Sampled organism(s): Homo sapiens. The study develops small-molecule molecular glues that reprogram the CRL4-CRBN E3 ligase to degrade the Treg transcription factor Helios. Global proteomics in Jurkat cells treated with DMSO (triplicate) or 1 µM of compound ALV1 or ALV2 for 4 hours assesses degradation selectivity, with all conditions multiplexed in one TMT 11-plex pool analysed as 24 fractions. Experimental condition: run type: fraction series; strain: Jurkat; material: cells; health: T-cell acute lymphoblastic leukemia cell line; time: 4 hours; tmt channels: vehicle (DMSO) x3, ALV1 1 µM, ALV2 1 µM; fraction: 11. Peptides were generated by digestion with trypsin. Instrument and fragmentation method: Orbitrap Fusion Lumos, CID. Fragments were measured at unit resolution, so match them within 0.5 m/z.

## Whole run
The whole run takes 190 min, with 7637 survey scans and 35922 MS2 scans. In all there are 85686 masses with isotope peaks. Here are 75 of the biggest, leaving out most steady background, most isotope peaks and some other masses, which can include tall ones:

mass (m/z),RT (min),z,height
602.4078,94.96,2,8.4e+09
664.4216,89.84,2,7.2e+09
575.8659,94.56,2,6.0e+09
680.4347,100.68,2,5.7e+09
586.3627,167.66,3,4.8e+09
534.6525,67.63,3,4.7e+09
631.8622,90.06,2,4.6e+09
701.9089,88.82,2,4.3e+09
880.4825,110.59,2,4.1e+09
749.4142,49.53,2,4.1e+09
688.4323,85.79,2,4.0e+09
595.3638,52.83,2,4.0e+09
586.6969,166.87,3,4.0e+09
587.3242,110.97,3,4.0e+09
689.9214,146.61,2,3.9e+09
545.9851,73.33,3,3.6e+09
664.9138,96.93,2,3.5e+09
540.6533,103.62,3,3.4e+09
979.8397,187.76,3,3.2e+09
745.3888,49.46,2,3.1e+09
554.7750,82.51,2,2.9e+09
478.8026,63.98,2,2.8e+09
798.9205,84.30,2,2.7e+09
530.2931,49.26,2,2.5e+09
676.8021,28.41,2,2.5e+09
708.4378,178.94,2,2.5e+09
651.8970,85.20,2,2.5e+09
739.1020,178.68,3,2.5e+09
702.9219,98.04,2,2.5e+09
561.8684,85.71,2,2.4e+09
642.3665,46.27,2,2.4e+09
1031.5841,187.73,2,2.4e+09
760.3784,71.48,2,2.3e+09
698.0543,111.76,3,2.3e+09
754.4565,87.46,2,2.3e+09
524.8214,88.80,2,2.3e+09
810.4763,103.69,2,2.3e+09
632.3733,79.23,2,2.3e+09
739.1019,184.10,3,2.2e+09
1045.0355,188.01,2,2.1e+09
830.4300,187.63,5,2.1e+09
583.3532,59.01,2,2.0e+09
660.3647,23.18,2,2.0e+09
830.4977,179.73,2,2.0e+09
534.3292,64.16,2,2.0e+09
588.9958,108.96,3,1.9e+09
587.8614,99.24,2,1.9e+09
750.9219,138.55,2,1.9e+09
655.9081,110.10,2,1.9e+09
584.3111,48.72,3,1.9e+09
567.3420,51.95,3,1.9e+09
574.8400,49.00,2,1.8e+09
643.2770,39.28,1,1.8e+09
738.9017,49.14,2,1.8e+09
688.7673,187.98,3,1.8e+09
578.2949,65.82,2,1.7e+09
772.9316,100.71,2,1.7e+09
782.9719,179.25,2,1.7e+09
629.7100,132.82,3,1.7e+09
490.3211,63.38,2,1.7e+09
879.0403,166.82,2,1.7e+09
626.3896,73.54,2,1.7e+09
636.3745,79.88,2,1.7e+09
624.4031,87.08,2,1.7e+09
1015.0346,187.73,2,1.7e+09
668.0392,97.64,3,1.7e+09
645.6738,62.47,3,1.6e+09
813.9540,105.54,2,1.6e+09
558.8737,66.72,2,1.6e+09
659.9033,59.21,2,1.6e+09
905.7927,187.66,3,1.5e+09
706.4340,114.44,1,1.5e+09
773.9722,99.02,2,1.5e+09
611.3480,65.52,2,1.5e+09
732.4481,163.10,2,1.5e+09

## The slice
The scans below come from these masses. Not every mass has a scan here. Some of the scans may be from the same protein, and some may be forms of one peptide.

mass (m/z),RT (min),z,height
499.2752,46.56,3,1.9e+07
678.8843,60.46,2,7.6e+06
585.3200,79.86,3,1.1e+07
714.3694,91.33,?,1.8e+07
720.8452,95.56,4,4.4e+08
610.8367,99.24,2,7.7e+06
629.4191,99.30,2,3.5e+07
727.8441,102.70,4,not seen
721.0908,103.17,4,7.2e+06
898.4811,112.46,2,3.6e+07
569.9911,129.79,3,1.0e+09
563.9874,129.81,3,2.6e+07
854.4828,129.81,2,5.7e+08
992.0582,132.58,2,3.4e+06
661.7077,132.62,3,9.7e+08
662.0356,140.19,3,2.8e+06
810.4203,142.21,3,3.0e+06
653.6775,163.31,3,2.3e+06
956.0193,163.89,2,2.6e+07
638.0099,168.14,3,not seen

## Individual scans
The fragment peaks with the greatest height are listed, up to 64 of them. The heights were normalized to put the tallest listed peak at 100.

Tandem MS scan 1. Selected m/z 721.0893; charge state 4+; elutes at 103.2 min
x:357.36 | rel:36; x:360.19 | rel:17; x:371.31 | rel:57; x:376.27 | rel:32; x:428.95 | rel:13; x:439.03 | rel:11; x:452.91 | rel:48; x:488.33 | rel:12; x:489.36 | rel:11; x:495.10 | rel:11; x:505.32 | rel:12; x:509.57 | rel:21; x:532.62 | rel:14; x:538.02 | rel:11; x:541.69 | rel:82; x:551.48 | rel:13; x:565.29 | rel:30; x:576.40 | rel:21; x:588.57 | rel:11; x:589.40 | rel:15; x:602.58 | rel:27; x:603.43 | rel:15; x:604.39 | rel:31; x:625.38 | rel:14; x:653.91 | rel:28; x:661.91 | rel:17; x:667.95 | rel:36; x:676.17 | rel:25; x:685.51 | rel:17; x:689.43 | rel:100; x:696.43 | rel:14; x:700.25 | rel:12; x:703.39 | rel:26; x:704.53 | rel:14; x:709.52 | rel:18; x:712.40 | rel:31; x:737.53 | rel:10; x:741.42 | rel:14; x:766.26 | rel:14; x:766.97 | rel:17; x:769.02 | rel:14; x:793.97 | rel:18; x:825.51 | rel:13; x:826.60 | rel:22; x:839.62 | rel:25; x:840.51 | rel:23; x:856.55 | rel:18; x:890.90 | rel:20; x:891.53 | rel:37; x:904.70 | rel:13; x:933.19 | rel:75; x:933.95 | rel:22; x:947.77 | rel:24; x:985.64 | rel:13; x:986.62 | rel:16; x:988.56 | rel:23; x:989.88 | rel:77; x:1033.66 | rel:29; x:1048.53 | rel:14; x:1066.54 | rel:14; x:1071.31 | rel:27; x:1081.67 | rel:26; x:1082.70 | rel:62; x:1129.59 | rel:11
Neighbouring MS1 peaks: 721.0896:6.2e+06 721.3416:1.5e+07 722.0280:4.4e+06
Leading candidate: [+229.1629]-TC[+57.0215]LHYLGEFGEDQ[+0.9840]IYEAHQQGR [90%]
Protein: Marginal zone B- and B1-cell-specific protein (MZB1, Q8WU39)
Assigned peaks:
  360.19 y3
  371.31 b4²⁺
  452.91 b5²⁺
  488.33 y4
  509.57 b6²⁺
  538.02 b7²⁺
  576.40 a3
  602.58 b8²⁺
  604.39 b3
  625.38 y5
  696.43 y6
  741.42 b4
  766.26 y13²⁺
  769.02 b11²⁺
  825.51 y7
  826.60 b12²⁺
  890.90 b13²⁺
  904.70 y15²⁺ or b5
  933.19 y16²⁺
  947.77 b14²⁺
  988.56 y8
  989.88 y17²⁺
  1071.31 y18²⁺

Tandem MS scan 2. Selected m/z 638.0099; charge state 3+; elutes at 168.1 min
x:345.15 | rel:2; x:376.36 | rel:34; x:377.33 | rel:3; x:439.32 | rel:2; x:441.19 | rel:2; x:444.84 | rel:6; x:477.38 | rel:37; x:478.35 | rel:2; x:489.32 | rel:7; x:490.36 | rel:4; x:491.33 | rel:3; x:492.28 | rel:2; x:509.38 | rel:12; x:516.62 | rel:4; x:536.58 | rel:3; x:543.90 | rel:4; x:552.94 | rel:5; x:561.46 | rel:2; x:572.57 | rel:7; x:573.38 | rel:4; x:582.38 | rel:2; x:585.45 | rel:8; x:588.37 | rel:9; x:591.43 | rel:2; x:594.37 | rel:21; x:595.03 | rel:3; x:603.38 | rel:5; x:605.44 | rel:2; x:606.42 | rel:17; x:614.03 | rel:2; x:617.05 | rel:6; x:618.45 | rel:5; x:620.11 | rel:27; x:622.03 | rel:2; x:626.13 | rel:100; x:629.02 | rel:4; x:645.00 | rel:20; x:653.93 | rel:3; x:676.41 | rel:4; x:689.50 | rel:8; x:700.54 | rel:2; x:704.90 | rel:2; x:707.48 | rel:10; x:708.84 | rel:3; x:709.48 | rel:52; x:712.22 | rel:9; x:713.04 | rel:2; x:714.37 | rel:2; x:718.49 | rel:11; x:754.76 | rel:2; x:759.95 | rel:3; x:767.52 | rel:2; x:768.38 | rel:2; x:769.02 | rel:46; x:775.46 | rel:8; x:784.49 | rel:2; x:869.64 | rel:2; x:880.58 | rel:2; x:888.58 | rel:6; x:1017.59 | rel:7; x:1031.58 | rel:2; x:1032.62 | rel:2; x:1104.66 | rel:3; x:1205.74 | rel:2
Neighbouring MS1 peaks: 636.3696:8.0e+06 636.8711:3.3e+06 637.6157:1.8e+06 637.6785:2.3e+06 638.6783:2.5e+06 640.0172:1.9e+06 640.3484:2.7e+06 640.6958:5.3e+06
Leading candidate: [+229.1629]-MWEVLESTTQ[+0.9840]TK[+229.1629] [99%]
Protein: Spectrin beta chain, non-erythrocytic 1 (SPTBN1, Q01082)
Assigned peaks:
  376.36 y1
  377.33 y1 13C
  477.38 y2
  478.35 y2 13C
  509.38 b6²⁺
  543.90 b7-H2O²⁺
  552.94 b7²⁺
  588.37 y3-H2O
  594.37 b8-H2O²⁺
  603.38 b8²⁺
  606.42 y3
  645.00 b9-H2O²⁺
  653.93 b9²⁺
  676.41 b3
  689.50 y4-H2O
  707.48 y4
  709.48 b10-H2O²⁺
  718.49 b10²⁺
  759.95 b11-H2O²⁺
  769.02 b11²⁺
  775.46 b4
  888.58 b5
  1017.59 b6
  1104.66 b7
  1205.74 b8

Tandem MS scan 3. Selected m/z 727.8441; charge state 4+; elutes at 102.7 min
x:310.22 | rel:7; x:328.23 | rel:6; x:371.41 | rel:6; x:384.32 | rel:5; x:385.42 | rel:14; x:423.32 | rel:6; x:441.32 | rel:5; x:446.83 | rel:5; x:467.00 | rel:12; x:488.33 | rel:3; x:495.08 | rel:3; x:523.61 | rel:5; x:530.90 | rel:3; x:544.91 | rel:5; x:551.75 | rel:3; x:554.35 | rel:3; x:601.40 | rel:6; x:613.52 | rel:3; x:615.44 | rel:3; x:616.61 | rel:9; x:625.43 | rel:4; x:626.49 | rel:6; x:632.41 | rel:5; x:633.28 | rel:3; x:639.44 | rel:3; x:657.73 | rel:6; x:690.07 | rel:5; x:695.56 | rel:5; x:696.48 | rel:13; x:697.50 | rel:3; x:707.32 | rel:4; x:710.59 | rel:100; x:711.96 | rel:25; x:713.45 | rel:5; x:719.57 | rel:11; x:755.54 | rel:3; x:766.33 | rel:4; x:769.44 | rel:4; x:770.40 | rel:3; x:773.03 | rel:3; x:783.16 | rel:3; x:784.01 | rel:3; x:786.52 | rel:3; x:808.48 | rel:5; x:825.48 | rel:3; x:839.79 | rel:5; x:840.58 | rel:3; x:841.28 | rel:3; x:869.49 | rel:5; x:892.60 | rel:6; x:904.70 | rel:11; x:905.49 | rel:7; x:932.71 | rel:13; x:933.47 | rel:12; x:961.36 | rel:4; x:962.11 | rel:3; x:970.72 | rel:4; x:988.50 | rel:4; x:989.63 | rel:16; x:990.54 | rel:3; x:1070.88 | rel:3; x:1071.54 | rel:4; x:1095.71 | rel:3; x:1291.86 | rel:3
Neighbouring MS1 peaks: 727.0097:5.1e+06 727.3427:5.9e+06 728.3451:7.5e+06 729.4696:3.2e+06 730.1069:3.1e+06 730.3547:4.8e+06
Relative to scan 1, this peptide measures about 27.02 Da heavier. Recurring here: scan 1's y4, y5, y6, y7, y8 and y16²⁺. Shifted by that mass, divided by the ion's charge: that scan's b13²⁺ to 904.70.
Leading candidate: [+229.1629]-T[+27.9949]C[+57.0215]LHYLGEFGEDQIYEAHQQGR [85%]
Protein: Marginal zone B- and B1-cell-specific protein (MZB1, Q8WU39)
Assigned peaks:
  385.42 b4²⁺
  467.00 b5²⁺
  488.33 y4
  625.43 y5
  632.41 b3
  633.28 b3 13C
  696.48 y6
  697.50 y6 13C
  769.44 b4
  825.48 y7
  904.70 b13²⁺
  932.71 y16²⁺
  988.50 y8

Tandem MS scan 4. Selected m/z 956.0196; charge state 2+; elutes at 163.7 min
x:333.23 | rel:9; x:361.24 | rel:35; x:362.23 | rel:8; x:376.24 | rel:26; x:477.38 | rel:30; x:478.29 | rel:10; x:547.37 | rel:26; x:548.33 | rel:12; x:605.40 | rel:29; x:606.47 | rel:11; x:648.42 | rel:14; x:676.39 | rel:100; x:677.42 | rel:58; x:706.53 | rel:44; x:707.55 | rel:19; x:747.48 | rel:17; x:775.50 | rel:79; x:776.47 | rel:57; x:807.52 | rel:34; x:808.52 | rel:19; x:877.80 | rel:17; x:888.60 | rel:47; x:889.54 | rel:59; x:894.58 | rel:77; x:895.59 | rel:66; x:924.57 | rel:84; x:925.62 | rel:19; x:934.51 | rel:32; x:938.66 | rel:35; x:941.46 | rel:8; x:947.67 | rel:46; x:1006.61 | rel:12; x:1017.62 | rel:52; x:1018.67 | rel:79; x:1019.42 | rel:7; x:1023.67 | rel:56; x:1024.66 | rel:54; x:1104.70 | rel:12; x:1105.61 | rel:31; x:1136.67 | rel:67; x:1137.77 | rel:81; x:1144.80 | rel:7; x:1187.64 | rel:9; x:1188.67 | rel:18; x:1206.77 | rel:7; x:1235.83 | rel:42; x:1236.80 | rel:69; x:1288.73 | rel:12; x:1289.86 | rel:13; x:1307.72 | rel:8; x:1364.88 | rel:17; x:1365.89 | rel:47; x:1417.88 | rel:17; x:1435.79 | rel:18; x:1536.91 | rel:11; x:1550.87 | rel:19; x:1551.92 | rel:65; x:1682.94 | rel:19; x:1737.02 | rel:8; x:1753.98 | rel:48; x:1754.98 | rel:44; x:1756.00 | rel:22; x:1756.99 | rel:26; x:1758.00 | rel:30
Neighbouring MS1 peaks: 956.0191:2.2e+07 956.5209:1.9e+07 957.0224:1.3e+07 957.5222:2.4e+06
Against scan 2, this peptide measures about 0.98 Da lighter. The peaks in common include that scan's b3, b4, b5, b6, b7, y1 and y2.
Leading candidate: [+229.1629]-MWEVLESTTQTK[+229.1629] [99%]
Protein: Spectrin beta chain, non-erythrocytic 1 (SPTBN1, Q01082)
Assigned peaks:
  333.23 a1
  361.24 b1
  362.23 b1 13C
  376.24 y1
  477.38 y2
  478.29 y2 13C
  547.37 b2
  548.33 b2 13C
  605.40 y3
  606.47 y3 13C
  648.42 a3
  676.39 b3
  677.42 b3 13C
  706.53 y4
  707.55 y4 13C
  747.48 a4
  775.50 b4
  807.52 y5
  808.52 y5 13C
  888.60 b5
  894.58 y6
  1006.61 y7-NH3
  1017.62 b6
  1023.67 y7
  1104.70 b7
  1136.67 y8
  1187.64 b8-H2O
  1235.83 y9
  1288.73 b9-H2O
  1364.88 y10
  1550.87 y11

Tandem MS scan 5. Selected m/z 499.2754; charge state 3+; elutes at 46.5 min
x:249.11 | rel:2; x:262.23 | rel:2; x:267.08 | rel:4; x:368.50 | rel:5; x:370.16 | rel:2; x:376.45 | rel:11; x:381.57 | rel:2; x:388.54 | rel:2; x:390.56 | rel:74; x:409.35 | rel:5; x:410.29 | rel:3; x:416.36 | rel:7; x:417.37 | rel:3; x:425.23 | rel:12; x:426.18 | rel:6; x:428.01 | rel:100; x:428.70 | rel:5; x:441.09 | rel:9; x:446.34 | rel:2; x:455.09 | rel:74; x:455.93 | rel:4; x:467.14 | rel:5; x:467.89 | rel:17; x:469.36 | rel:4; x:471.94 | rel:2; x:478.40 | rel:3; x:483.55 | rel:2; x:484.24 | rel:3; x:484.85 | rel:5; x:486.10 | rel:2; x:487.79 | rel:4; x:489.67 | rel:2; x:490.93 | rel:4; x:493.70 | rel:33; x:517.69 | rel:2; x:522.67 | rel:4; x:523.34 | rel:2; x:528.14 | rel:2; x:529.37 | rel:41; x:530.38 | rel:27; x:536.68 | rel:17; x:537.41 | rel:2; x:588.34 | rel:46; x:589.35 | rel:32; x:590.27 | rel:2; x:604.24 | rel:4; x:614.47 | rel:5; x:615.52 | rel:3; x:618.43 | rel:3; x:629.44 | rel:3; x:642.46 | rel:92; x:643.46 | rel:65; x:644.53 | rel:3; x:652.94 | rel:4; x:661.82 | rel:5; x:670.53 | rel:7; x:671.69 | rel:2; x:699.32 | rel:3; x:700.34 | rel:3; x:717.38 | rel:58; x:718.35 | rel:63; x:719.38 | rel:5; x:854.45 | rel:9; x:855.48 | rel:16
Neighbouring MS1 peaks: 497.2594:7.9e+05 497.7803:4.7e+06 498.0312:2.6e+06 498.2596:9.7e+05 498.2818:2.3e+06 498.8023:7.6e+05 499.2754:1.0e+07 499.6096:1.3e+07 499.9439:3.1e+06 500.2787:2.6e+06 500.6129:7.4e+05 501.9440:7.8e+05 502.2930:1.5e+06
Leading candidate: [+229.1629]-SVLIHEYYSR [99%]
Protein: Eukaryotic translation initiation factor 3 subunit F (EIF3F, O00303)
Assigned peaks:
  262.23 y2
  390.56 b5²⁺
  416.36 b2
  417.37 b2 13C
  425.23 y3
  428.01 y6²⁺
  455.09 b6²⁺
  484.24 y7²⁺
  493.70 parent-H2O³⁺
  529.37 b3
  536.68 b7²⁺
  588.34 y4
  642.46 b4
  699.32 y5-H2O
  717.38 y5
  854.45 y6

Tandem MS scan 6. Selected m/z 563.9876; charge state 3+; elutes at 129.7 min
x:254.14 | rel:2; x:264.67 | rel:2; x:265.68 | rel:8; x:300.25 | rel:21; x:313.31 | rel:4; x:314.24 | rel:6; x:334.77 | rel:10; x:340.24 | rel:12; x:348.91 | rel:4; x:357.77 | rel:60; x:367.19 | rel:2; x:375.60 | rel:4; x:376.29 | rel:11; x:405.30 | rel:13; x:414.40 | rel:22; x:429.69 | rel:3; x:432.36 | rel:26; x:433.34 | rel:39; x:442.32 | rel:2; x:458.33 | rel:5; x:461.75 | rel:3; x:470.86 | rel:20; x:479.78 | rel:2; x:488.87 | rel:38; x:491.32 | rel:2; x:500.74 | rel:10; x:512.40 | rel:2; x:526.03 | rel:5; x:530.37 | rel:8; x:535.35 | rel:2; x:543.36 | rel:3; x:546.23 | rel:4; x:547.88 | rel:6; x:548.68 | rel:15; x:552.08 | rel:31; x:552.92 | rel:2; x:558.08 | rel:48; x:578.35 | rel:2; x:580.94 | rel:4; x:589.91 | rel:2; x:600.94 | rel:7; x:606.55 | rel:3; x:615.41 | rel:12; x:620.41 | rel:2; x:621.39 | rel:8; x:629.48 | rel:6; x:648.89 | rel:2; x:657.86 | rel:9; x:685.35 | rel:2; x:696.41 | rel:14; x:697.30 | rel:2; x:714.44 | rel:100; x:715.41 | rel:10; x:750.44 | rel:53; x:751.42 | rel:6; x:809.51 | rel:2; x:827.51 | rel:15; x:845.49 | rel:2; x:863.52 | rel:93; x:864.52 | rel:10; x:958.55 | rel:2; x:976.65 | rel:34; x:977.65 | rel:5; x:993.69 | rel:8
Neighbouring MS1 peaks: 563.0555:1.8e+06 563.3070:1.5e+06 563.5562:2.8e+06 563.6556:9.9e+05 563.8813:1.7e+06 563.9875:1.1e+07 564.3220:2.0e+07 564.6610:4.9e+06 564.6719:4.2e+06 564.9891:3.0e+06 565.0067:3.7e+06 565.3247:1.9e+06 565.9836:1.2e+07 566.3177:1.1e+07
Leading candidate: [+229.1629]-EVYELLDS[-18.0106]PGK[+229.1629] [85%]
Protein: Bifunctional phosphoribosylaminoimidazole carboxylase/phosphoribosylaminoimidazole succinocarboxamide synthetase (PAICS, P22234)
Assigned peaks:
  265.68 y3²⁺
  300.25 y4²⁺
  357.77 y5²⁺
  376.29 y1
  405.30 y6-H2O²⁺
  414.40 y6²⁺
  432.36 b5²⁺
  433.34 y2
  458.33 b2
  470.86 y7²⁺
  479.78 b6-H2O²⁺
  488.87 b6²⁺
  512.40 y3-H2O
  530.37 y3
  535.35 y8²⁺
  558.08 parent-H2O³⁺
  580.94 b8²⁺
  620.41 b9-H2O²⁺
  621.39 b3
  629.48 b9²⁺
  696.41 y5-H2O
  697.30 y5-H2O 13C
  714.44 y5
  715.41 y5 13C
  750.44 b4
  751.42 b4 13C
  809.51 y6-H2O
  827.51 y6
  845.49 b5-H2O
  863.52 b5
  864.52 b5 13C
  958.55 b6-H2O
  976.65 b6
  977.65 b6 13C

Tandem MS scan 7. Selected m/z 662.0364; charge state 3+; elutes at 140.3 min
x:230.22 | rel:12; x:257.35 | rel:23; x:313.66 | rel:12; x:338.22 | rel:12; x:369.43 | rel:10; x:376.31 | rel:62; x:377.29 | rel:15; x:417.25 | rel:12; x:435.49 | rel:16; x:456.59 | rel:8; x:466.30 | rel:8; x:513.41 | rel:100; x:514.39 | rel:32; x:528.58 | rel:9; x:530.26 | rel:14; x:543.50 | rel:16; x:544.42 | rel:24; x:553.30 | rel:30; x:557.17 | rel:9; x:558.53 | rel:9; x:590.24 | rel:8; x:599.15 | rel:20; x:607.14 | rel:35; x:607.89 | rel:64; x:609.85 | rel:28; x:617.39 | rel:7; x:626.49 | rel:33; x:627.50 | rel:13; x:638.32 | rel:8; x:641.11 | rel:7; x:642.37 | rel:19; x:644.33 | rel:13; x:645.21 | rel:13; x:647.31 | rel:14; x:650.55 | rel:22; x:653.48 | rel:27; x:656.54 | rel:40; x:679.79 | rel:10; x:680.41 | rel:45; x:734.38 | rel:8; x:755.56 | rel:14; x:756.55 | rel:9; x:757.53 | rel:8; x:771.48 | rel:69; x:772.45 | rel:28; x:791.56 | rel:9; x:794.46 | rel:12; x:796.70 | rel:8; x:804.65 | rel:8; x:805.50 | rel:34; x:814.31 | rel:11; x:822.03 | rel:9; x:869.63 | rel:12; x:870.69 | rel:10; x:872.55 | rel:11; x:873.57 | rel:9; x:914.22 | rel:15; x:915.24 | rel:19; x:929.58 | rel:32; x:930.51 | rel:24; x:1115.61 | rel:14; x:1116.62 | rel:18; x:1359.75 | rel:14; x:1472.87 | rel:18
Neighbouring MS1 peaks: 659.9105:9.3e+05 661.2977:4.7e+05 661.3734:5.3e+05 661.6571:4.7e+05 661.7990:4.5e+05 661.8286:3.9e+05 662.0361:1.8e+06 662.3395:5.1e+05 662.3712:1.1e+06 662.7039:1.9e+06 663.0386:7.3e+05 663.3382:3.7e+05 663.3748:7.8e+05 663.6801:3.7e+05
Leading candidate: [+229.1629]-LQ[+0.9840]ALDTGWNELHK[+229.1629] [95%]
Protein: Spectrin beta chain, non-erythrocytic 1 (SPTBN1, Q01082)
Assigned peaks:
  257.35 y2²⁺
  376.31 y1
  377.29 y1 13C
  435.49 y5²⁺
  456.59 b7-H2O²⁺
  513.41 y2
  514.39 y2 13C
  528.58 y6²⁺
  543.50 b3
  557.17 y7²⁺
  558.53 b8²⁺
  607.14 y8²⁺
  626.49 y3
  627.50 y3 13C
  679.79 b10²⁺
  755.56 y4
  756.55 y4 13C
  771.48 b5
  772.45 b5 13C
  869.63 y5
  872.55 b6
  929.58 b7
  930.51 b7 13C
  1115.61 b8

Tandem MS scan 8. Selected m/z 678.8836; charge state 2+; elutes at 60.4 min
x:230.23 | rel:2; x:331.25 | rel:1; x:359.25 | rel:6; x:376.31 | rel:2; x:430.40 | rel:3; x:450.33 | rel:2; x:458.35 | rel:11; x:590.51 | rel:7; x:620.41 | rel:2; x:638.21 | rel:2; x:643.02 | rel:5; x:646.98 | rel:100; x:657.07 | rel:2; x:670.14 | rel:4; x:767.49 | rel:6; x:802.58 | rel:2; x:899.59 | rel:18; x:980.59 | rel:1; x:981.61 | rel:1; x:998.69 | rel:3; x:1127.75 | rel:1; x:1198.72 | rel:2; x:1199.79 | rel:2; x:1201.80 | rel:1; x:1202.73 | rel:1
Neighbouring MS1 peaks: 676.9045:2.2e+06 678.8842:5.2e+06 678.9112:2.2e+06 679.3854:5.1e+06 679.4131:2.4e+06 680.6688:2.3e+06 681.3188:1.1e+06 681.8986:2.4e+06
Leading candidate: [+229.1629]-FNETLM[+15.9949]K[+229.1629] [70%]
Protein: WD repeat-containing protein 36 (WDR36, Q8NI36), if the peptide is right
Assigned peaks:
  359.25 y1-NH3
  376.31 y1
  620.41 b3
  670.14 parent-H2O²⁺
  981.61 b6

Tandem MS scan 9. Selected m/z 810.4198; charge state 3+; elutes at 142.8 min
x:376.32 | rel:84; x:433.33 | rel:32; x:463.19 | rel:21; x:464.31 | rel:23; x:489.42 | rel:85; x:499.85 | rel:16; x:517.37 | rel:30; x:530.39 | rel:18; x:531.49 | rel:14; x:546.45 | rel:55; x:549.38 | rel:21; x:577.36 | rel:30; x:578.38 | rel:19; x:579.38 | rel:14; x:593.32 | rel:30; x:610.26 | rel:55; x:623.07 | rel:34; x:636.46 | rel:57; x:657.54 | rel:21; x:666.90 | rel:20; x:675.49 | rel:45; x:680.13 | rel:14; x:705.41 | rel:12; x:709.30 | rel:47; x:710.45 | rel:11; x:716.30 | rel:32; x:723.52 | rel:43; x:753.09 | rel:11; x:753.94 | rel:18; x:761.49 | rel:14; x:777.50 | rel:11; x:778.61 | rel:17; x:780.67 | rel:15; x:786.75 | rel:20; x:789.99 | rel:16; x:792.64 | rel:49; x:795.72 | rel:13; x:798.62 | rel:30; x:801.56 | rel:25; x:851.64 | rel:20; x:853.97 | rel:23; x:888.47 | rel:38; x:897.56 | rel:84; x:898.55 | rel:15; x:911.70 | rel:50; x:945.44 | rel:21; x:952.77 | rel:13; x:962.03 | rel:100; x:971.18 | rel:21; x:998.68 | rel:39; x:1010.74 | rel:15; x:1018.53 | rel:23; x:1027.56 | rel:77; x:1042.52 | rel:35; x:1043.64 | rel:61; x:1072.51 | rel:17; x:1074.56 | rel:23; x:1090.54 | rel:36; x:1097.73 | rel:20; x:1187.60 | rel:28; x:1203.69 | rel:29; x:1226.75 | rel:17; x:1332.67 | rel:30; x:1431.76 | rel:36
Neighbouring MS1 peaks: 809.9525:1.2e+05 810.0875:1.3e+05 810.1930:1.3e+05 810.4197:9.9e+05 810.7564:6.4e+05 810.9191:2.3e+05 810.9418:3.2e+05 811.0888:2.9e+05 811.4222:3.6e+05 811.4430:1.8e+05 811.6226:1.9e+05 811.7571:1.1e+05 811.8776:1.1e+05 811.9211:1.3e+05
Leading candidate: [+229.1629]-SLSPDC[+57.0215]GGSIEVM[+15.9949]QSFLK[+229.1629] [99%]
Protein: WD repeat-containing protein 36 (WDR36, Q8NI36)
Assigned peaks:
  376.32 y1
  489.42 y2
  499.85 y6²⁺
  517.37 b3
  549.38 y7²⁺
  593.32 b10-H2O²⁺
  636.46 y3
  666.90 b11²⁺
  716.30 b12²⁺
  723.52 y4
  789.99 b13²⁺
  851.64 y5
  853.97 b14²⁺
  888.47 b15-H2O²⁺
  897.56 b15²⁺
  962.03 b16-H2O²⁺
  971.18 b16²⁺
  998.68 y6
  1018.53 b17-H2O²⁺
  1027.56 b17²⁺
  1072.51 b9-H2O
  1090.54 b9
  1097.73 y7
  1203.69 b10
  1226.75 y8
  1332.67 b11
  1431.76 b12

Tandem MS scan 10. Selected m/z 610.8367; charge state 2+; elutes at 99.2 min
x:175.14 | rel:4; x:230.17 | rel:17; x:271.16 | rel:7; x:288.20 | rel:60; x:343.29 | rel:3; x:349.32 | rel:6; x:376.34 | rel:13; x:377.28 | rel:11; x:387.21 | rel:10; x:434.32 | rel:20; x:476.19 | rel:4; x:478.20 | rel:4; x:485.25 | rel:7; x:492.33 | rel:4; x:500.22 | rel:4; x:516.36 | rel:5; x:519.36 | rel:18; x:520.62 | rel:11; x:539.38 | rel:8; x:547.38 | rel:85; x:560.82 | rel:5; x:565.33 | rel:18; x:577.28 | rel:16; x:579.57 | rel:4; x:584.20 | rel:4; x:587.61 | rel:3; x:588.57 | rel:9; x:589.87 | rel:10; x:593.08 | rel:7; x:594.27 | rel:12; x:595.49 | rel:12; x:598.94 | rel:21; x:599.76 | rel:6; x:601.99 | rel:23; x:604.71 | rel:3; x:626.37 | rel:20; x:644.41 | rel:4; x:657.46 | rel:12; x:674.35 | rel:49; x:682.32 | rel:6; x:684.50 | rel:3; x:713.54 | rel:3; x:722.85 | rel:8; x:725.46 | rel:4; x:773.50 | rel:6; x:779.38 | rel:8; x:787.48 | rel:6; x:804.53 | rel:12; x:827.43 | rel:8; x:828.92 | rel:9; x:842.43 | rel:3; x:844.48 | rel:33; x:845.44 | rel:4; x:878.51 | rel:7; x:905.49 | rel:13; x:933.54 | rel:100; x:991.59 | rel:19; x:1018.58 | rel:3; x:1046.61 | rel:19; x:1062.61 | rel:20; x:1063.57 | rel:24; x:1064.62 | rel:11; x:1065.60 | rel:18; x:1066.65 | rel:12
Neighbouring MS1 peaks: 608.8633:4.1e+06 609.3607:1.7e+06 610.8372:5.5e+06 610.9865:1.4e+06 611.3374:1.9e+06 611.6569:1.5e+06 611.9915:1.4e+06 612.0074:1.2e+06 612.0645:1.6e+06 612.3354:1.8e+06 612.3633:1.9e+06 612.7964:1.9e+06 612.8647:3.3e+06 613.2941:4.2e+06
Leading candidate: [+229.1629]-FGIPC[+57.0215]ELR [99%]
Protein: Bifunctional phosphoribosylaminoimidazole carboxylase/phosphoribosylaminoimidazole succinocarboxamide synthetase (PAICS, P22234)
Assigned peaks:
  175.14 y1
  271.16 y2-NH3
  288.20 y2
  349.32 a1
  377.28 b1
  434.32 b2
  519.36 a3
  547.38 b3
  577.28 y4
  601.99 parent-H2O²⁺
  626.37 b4-H2O
  644.41 b4
  674.35 y5
  787.48 y6
  804.53 b5
  827.43 y7-NH3
  844.48 y7
  845.44 y7 13C
  905.49 a6
  933.54 b6
  1018.58 a7
  1046.61 b7

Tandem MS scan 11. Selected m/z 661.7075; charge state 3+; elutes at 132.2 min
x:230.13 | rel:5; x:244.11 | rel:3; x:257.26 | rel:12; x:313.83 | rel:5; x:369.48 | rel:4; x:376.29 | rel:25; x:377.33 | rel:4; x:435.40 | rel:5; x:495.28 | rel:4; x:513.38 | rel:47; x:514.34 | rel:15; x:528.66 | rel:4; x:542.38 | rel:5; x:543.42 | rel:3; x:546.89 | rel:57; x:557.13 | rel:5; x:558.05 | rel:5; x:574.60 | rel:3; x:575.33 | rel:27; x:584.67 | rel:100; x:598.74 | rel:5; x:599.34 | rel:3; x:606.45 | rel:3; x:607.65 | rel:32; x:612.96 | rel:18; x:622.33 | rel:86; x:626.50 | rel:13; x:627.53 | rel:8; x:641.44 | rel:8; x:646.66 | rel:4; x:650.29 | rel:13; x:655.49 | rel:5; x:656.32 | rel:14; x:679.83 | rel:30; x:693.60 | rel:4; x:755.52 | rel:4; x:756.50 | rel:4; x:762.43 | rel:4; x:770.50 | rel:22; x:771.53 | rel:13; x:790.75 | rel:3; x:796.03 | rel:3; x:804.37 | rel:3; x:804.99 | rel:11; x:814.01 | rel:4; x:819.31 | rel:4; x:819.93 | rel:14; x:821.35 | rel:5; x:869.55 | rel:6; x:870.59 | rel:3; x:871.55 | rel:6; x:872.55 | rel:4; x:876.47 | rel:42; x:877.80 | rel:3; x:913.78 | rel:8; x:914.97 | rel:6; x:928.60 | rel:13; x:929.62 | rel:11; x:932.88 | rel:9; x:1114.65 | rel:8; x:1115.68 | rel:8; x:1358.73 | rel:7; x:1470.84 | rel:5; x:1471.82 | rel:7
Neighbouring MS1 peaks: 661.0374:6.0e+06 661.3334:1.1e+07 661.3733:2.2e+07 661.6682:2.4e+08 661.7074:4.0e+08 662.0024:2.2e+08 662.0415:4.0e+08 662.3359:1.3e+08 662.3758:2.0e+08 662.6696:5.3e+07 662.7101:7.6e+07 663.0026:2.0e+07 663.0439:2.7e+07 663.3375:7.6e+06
Against scan 7, this peptide measures about 0.99 Da lighter. Recurring here: that scan's y1, y2, y2²⁺, y3, y4, y5, y5²⁺ and y7²⁺.
Leading candidate: [+229.1629]-LQALDTGWNELHK[+229.1629] [99%]
Protein: Spectrin beta chain, non-erythrocytic 1 (SPTBN1, Q01082)
Assigned peaks:
  257.26 y2²⁺
  313.83 y3²⁺
  376.29 y1
  377.33 y1 13C
  435.40 y5²⁺
  495.28 y2-H2O
  513.38 y2
  514.34 y2 13C
  542.38 b3
  557.13 y7²⁺
  607.65 y8²⁺
  626.50 y3
  655.49 b4
  679.83 b10²⁺
  755.52 y4
  770.50 b5
  771.53 b5 13C
  804.37 b12²⁺
  869.55 y5
  870.59 y5 13C
  871.55 b6
  928.60 b7
  1114.65 b8
  1470.84 b11

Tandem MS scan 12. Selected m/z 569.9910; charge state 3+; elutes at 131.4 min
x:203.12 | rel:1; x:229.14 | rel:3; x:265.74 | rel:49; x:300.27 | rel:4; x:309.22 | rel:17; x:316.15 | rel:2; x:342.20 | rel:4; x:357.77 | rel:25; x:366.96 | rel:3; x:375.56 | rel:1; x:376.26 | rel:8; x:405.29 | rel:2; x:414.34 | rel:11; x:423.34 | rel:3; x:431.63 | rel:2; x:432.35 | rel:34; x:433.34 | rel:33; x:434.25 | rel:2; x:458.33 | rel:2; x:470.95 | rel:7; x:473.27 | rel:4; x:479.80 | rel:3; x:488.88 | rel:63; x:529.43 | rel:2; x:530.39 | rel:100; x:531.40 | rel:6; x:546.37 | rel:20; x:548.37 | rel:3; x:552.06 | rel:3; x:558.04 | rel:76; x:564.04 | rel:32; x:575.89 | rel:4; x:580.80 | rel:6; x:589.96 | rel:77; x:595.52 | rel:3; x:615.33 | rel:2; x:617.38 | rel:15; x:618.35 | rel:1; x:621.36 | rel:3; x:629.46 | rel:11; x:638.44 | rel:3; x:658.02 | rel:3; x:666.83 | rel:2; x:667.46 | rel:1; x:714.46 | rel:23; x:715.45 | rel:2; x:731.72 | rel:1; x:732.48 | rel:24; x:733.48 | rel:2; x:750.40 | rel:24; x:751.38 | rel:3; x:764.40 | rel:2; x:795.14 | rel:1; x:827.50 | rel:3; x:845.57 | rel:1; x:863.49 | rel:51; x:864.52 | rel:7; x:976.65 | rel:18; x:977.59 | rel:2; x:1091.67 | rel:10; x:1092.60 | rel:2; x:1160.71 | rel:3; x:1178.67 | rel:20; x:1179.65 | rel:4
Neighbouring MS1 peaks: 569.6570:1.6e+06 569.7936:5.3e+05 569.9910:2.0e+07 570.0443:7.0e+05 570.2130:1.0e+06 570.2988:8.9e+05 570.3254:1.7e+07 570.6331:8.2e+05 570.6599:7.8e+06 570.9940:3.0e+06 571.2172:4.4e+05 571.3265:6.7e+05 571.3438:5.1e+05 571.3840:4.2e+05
Compared with scan 6, the neutral mass is about 18.01 Da heavier. Shared peaks include that scan's b5, b5²⁺, b6, b6²⁺, y1, y2, y3 and y3²⁺. Moved by the same mass, divided by the ion's charge: scan 6's b8²⁺ to 589.96, b9²⁺ to 638.44, y4²⁺ to 309.22, y5 to 732.48, y5²⁺ to 366.96.
Leading candidate: [+229.1629]-EVYELLDSPGK[+229.1629] [99%]
Protein: Bifunctional phosphoribosylaminoimidazole carboxylase/phosphoribosylaminoimidazole succinocarboxamide synthetase (PAICS, P22234)
Assigned peaks:
  265.74 y3²⁺
  309.22 y4²⁺
  357.77 y5-H2O²⁺
  366.96 y5²⁺
  376.26 y1
  414.34 y6-H2O²⁺
  432.35 b5²⁺
  433.34 y2
  434.25 y2 13C
  458.33 b2
  470.95 y7-H2O²⁺
  488.88 b6²⁺
  530.39 y3
  531.40 y3 13C
  546.37 b7²⁺
  564.04 parent-H2O³⁺
  580.80 b8-H2O²⁺
  589.96 b8²⁺
  617.38 y4
  618.35 y4 13C
  621.36 b3
  629.46 b9-H2O²⁺
  638.44 b9²⁺
  658.02 b10-H2O²⁺
  714.46 y5-H2O
  715.45 y5-H2O 13C
  732.48 y5
  733.48 y5 13C
  750.40 b4
  751.38 b4 13C
  827.50 y6-H2O
  845.57 y6
  863.49 b5
  864.52 b5 13C
  976.65 b6
  977.59 b6 13C
  1091.67 b7
  1092.60 b7 13C
  1160.71 b8-H2O
  1178.67 b8
  1179.65 b8 13C

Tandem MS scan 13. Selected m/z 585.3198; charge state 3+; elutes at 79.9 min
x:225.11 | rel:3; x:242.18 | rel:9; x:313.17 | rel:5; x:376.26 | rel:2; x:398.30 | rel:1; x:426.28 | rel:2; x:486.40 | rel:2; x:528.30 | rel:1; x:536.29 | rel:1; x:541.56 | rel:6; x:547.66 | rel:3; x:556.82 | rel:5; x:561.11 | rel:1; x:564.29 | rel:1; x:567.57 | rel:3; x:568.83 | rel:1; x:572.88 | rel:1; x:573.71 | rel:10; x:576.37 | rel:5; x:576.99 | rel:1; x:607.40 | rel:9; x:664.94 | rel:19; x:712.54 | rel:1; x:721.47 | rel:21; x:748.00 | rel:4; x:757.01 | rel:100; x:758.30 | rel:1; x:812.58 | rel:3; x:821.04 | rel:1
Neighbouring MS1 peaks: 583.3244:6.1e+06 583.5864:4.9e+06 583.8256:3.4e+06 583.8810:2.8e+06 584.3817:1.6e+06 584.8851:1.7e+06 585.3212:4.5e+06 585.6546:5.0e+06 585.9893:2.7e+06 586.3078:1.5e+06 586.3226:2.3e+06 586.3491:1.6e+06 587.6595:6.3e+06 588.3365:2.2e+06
Relative to scan 11, this peptide measures about 229.16 Da lighter. Shared peaks include scan 11's y1, y7²⁺ and y8²⁺. Shifted by that mass: scan 11's b3 to 313.17, b4 to 426.28.
Leading candidate: LQALDTGWNELHK[+229.1629] [99%]
Protein: Spectrin beta chain, non-erythrocytic 1 (SPTBN1, Q01082)
Assigned peaks:
  225.11 b2-NH3
  242.18 b2
  313.17 b3
  376.26 y1
  426.28 b4
  556.82 y7²⁺
  607.40 y8²⁺
  664.94 y9²⁺
  721.47 y10²⁺
  748.00 y11-H2O²⁺
  757.01 y11²⁺

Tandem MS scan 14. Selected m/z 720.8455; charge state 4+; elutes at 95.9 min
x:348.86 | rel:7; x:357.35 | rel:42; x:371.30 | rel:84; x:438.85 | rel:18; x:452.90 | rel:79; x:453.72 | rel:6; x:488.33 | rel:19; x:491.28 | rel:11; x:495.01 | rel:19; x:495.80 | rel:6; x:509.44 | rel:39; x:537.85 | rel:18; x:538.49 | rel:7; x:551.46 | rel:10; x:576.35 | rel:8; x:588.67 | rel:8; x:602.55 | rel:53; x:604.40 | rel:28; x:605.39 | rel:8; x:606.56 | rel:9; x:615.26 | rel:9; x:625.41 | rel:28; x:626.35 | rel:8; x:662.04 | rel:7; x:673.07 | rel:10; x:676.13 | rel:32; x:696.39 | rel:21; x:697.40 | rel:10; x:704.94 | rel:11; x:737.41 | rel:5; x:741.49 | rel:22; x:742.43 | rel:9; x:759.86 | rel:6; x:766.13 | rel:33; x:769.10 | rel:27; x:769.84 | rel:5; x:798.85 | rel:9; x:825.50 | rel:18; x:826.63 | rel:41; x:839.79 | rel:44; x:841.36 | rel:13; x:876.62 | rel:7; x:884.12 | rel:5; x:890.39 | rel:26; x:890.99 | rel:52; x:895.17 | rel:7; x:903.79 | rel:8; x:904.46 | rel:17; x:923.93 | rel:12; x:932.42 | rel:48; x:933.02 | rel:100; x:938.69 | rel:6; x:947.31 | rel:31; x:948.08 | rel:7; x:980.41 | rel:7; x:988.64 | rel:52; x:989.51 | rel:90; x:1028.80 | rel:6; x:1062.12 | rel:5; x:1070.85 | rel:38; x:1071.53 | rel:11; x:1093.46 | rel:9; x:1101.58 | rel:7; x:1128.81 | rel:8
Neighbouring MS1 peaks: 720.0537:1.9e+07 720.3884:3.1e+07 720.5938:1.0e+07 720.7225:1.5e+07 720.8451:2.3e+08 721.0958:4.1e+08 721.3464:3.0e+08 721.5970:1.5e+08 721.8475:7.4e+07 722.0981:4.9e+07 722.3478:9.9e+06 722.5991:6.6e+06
Compared with scan 1, the neutral mass is about 0.98 Da lighter. Shared peaks include scan 1's b14²⁺, y4, y5, y6, y7, y8, y13²⁺ and y18²⁺.
Leading candidate: [+229.1629]-TC[+57.0215]LHYLGEFGEDQIYEAHQQGR [99%]
Protein: Marginal zone B- and B1-cell-specific protein (MZB1, Q8WU39)
Assigned peaks:
  348.86 y6²⁺
  371.30 b4²⁺
  452.90 b5²⁺
  488.33 y4
  491.28 b2
  495.01 y8²⁺
  509.44 b6²⁺
  537.85 b7²⁺
  551.46 y9²⁺
  576.35 a3
  602.55 b8²⁺
  604.40 b3
  605.39 b3 13C
  625.41 y5
  626.35 y5 13C
  673.07 y11²⁺
  676.13 b9²⁺
  696.39 y6
  697.40 y6 13C
  737.41 y12²⁺
  741.49 b4
  742.43 b4 13C
  766.13 y13²⁺
  769.10 b11²⁺
  825.50 y7
  826.63 b12²⁺
  839.79 y14²⁺
  841.36 b19³⁺
  876.62 a5
  890.39 b13²⁺
  895.17 y15-H2O²⁺
  932.42 y16²⁺
  947.31 b14²⁺
  988.64 y8
  1028.80 b15²⁺
  1070.85 y18²⁺
  1093.46 b16²⁺
  1101.58 y9
  1128.81 b17²⁺

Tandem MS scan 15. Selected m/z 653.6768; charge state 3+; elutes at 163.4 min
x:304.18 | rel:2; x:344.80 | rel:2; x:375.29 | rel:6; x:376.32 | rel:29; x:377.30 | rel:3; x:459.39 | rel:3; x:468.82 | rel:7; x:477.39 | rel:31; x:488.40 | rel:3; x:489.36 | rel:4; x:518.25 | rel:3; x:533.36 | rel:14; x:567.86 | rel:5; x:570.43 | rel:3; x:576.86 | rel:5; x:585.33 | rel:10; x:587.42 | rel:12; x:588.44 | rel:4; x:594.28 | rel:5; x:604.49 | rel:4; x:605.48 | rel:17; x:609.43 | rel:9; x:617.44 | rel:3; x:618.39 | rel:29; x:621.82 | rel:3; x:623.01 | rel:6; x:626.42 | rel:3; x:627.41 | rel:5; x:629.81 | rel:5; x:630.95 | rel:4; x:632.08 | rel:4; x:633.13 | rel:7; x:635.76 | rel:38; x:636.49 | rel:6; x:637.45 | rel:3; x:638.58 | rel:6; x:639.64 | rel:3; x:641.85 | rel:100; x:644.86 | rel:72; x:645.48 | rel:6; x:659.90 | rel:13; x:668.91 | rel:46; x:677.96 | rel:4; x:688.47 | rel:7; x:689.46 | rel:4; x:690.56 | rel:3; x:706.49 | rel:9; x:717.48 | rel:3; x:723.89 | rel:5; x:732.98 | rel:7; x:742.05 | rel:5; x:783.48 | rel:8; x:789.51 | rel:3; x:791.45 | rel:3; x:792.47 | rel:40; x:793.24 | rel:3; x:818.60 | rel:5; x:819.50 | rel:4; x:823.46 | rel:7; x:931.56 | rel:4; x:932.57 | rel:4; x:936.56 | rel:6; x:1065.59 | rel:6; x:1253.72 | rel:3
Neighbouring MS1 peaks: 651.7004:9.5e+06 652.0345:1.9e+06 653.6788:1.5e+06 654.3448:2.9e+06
Against scan 4, this peptide measures about 47.98 Da heavier. The peaks in common include that scan's y1, y2, y3 and y4. Moved by the same mass: scan 4's b4 to 823.46, b5 to 936.56, b6 to 1065.59.
Leading candidate: [+229.1629]-M[+15.9949]W[+31.9898]EVLESTTQTK[+229.1629] [85%]
Protein: Spectrin beta chain, non-erythrocytic 1 (SPTBN1, Q01082)
Assigned peaks:
  376.32 y1
  459.39 y2-H2O
  477.39 y2
  533.36 b6²⁺
  576.86 b7²⁺
  587.42 y3-H2O
  605.48 y3
  609.43 y9-H2O²⁺
  618.39 y9²⁺ or b8-H2O²⁺
  627.41 b8²⁺
  668.91 b9-H2O²⁺
  677.96 b9²⁺
  688.47 y4-H2O
  706.49 y4
  742.05 b10²⁺
  789.51 y5-H2O
  823.46 b4
  936.56 b5
  1065.59 b6
  1253.72 b8

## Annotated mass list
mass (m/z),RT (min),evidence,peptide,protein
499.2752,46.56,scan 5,[+229.1629]-SVLIHEYYSR,EIF3F
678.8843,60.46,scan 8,[+229.1629]-FNETLM[+15.9949]K[+229.1629] (uncertain),"WDR36, if the peptide is right"
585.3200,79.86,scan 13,LQALDTGWNELHK[+229.1629],SPTBN1
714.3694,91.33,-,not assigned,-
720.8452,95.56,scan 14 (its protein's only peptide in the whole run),[+229.1629]-TC[+57.0215]LHYLGEFGEDQIYEAHQQGR,MZB1 (rests on one peptide)
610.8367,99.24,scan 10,[+229.1629]-FGIPC[+57.0215]ELR,PAICS
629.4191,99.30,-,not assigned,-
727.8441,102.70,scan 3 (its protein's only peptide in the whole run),[+229.1629]-T[+27.9949]C[+57.0215]LHYLGEFGEDQIYEAHQQGR,MZB1 (rests on one peptide)
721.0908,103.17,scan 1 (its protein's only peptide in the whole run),[+229.1629]-TC[+57.0215]LHYLGEFGEDQ[+0.9840]IYEAHQQGR,MZB1 (rests on one peptide)
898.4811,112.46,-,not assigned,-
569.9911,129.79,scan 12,[+229.1629]-EVYELLDSPGK[+229.1629],PAICS
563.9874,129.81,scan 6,[+229.1629]-EVYELLDS[-18.0106]PGK[+229.1629],PAICS
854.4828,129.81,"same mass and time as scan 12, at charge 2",[+229.1629]-EVYELLDSPGK[+229.1629],PAICS
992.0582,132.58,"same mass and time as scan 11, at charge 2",[+229.1629]-LQALDTGWNELHK[+229.1629],SPTBN1
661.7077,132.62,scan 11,[+229.1629]-LQALDTGWNELHK[+229.1629],SPTBN1
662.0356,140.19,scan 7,[+229.1629]-LQ[+0.9840]ALDTGWNELHK[+229.1629],SPTBN1
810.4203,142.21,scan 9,[+229.1629]-SLSPDC[+57.0215]GGSIEVM[+15.9949]QSFLK[+229.1629],WDR36
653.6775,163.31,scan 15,[+229.1629]-M[+15.9949]W[+31.9898]EVLESTTQTK[+229.1629],SPTBN1
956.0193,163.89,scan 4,[+229.1629]-MWEVLESTTQTK[+229.1629],SPTBN1
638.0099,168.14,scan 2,[+229.1629]-MWEVLESTTQ[+0.9840]TK[+229.1629],SPTBN1

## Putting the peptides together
- Scans 2, 4, 7, 11, 13 and 15: 2 peptides of Spectrin beta chain, non-erythrocytic 1 (SPTBN1, Q01082). These scans cover residues 1144-1156 and 1361-1372 of its 2364 residues.
- Scans 6, 10 and 12: 2 peptides of Bifunctional phosphoribosylaminoimidazole carboxylase/phosphoribosylaminoimidazole succinocarboxamide synthetase (PAICS, P22234). These scans cover residues 20-30 and 291-298 of its 425 residues.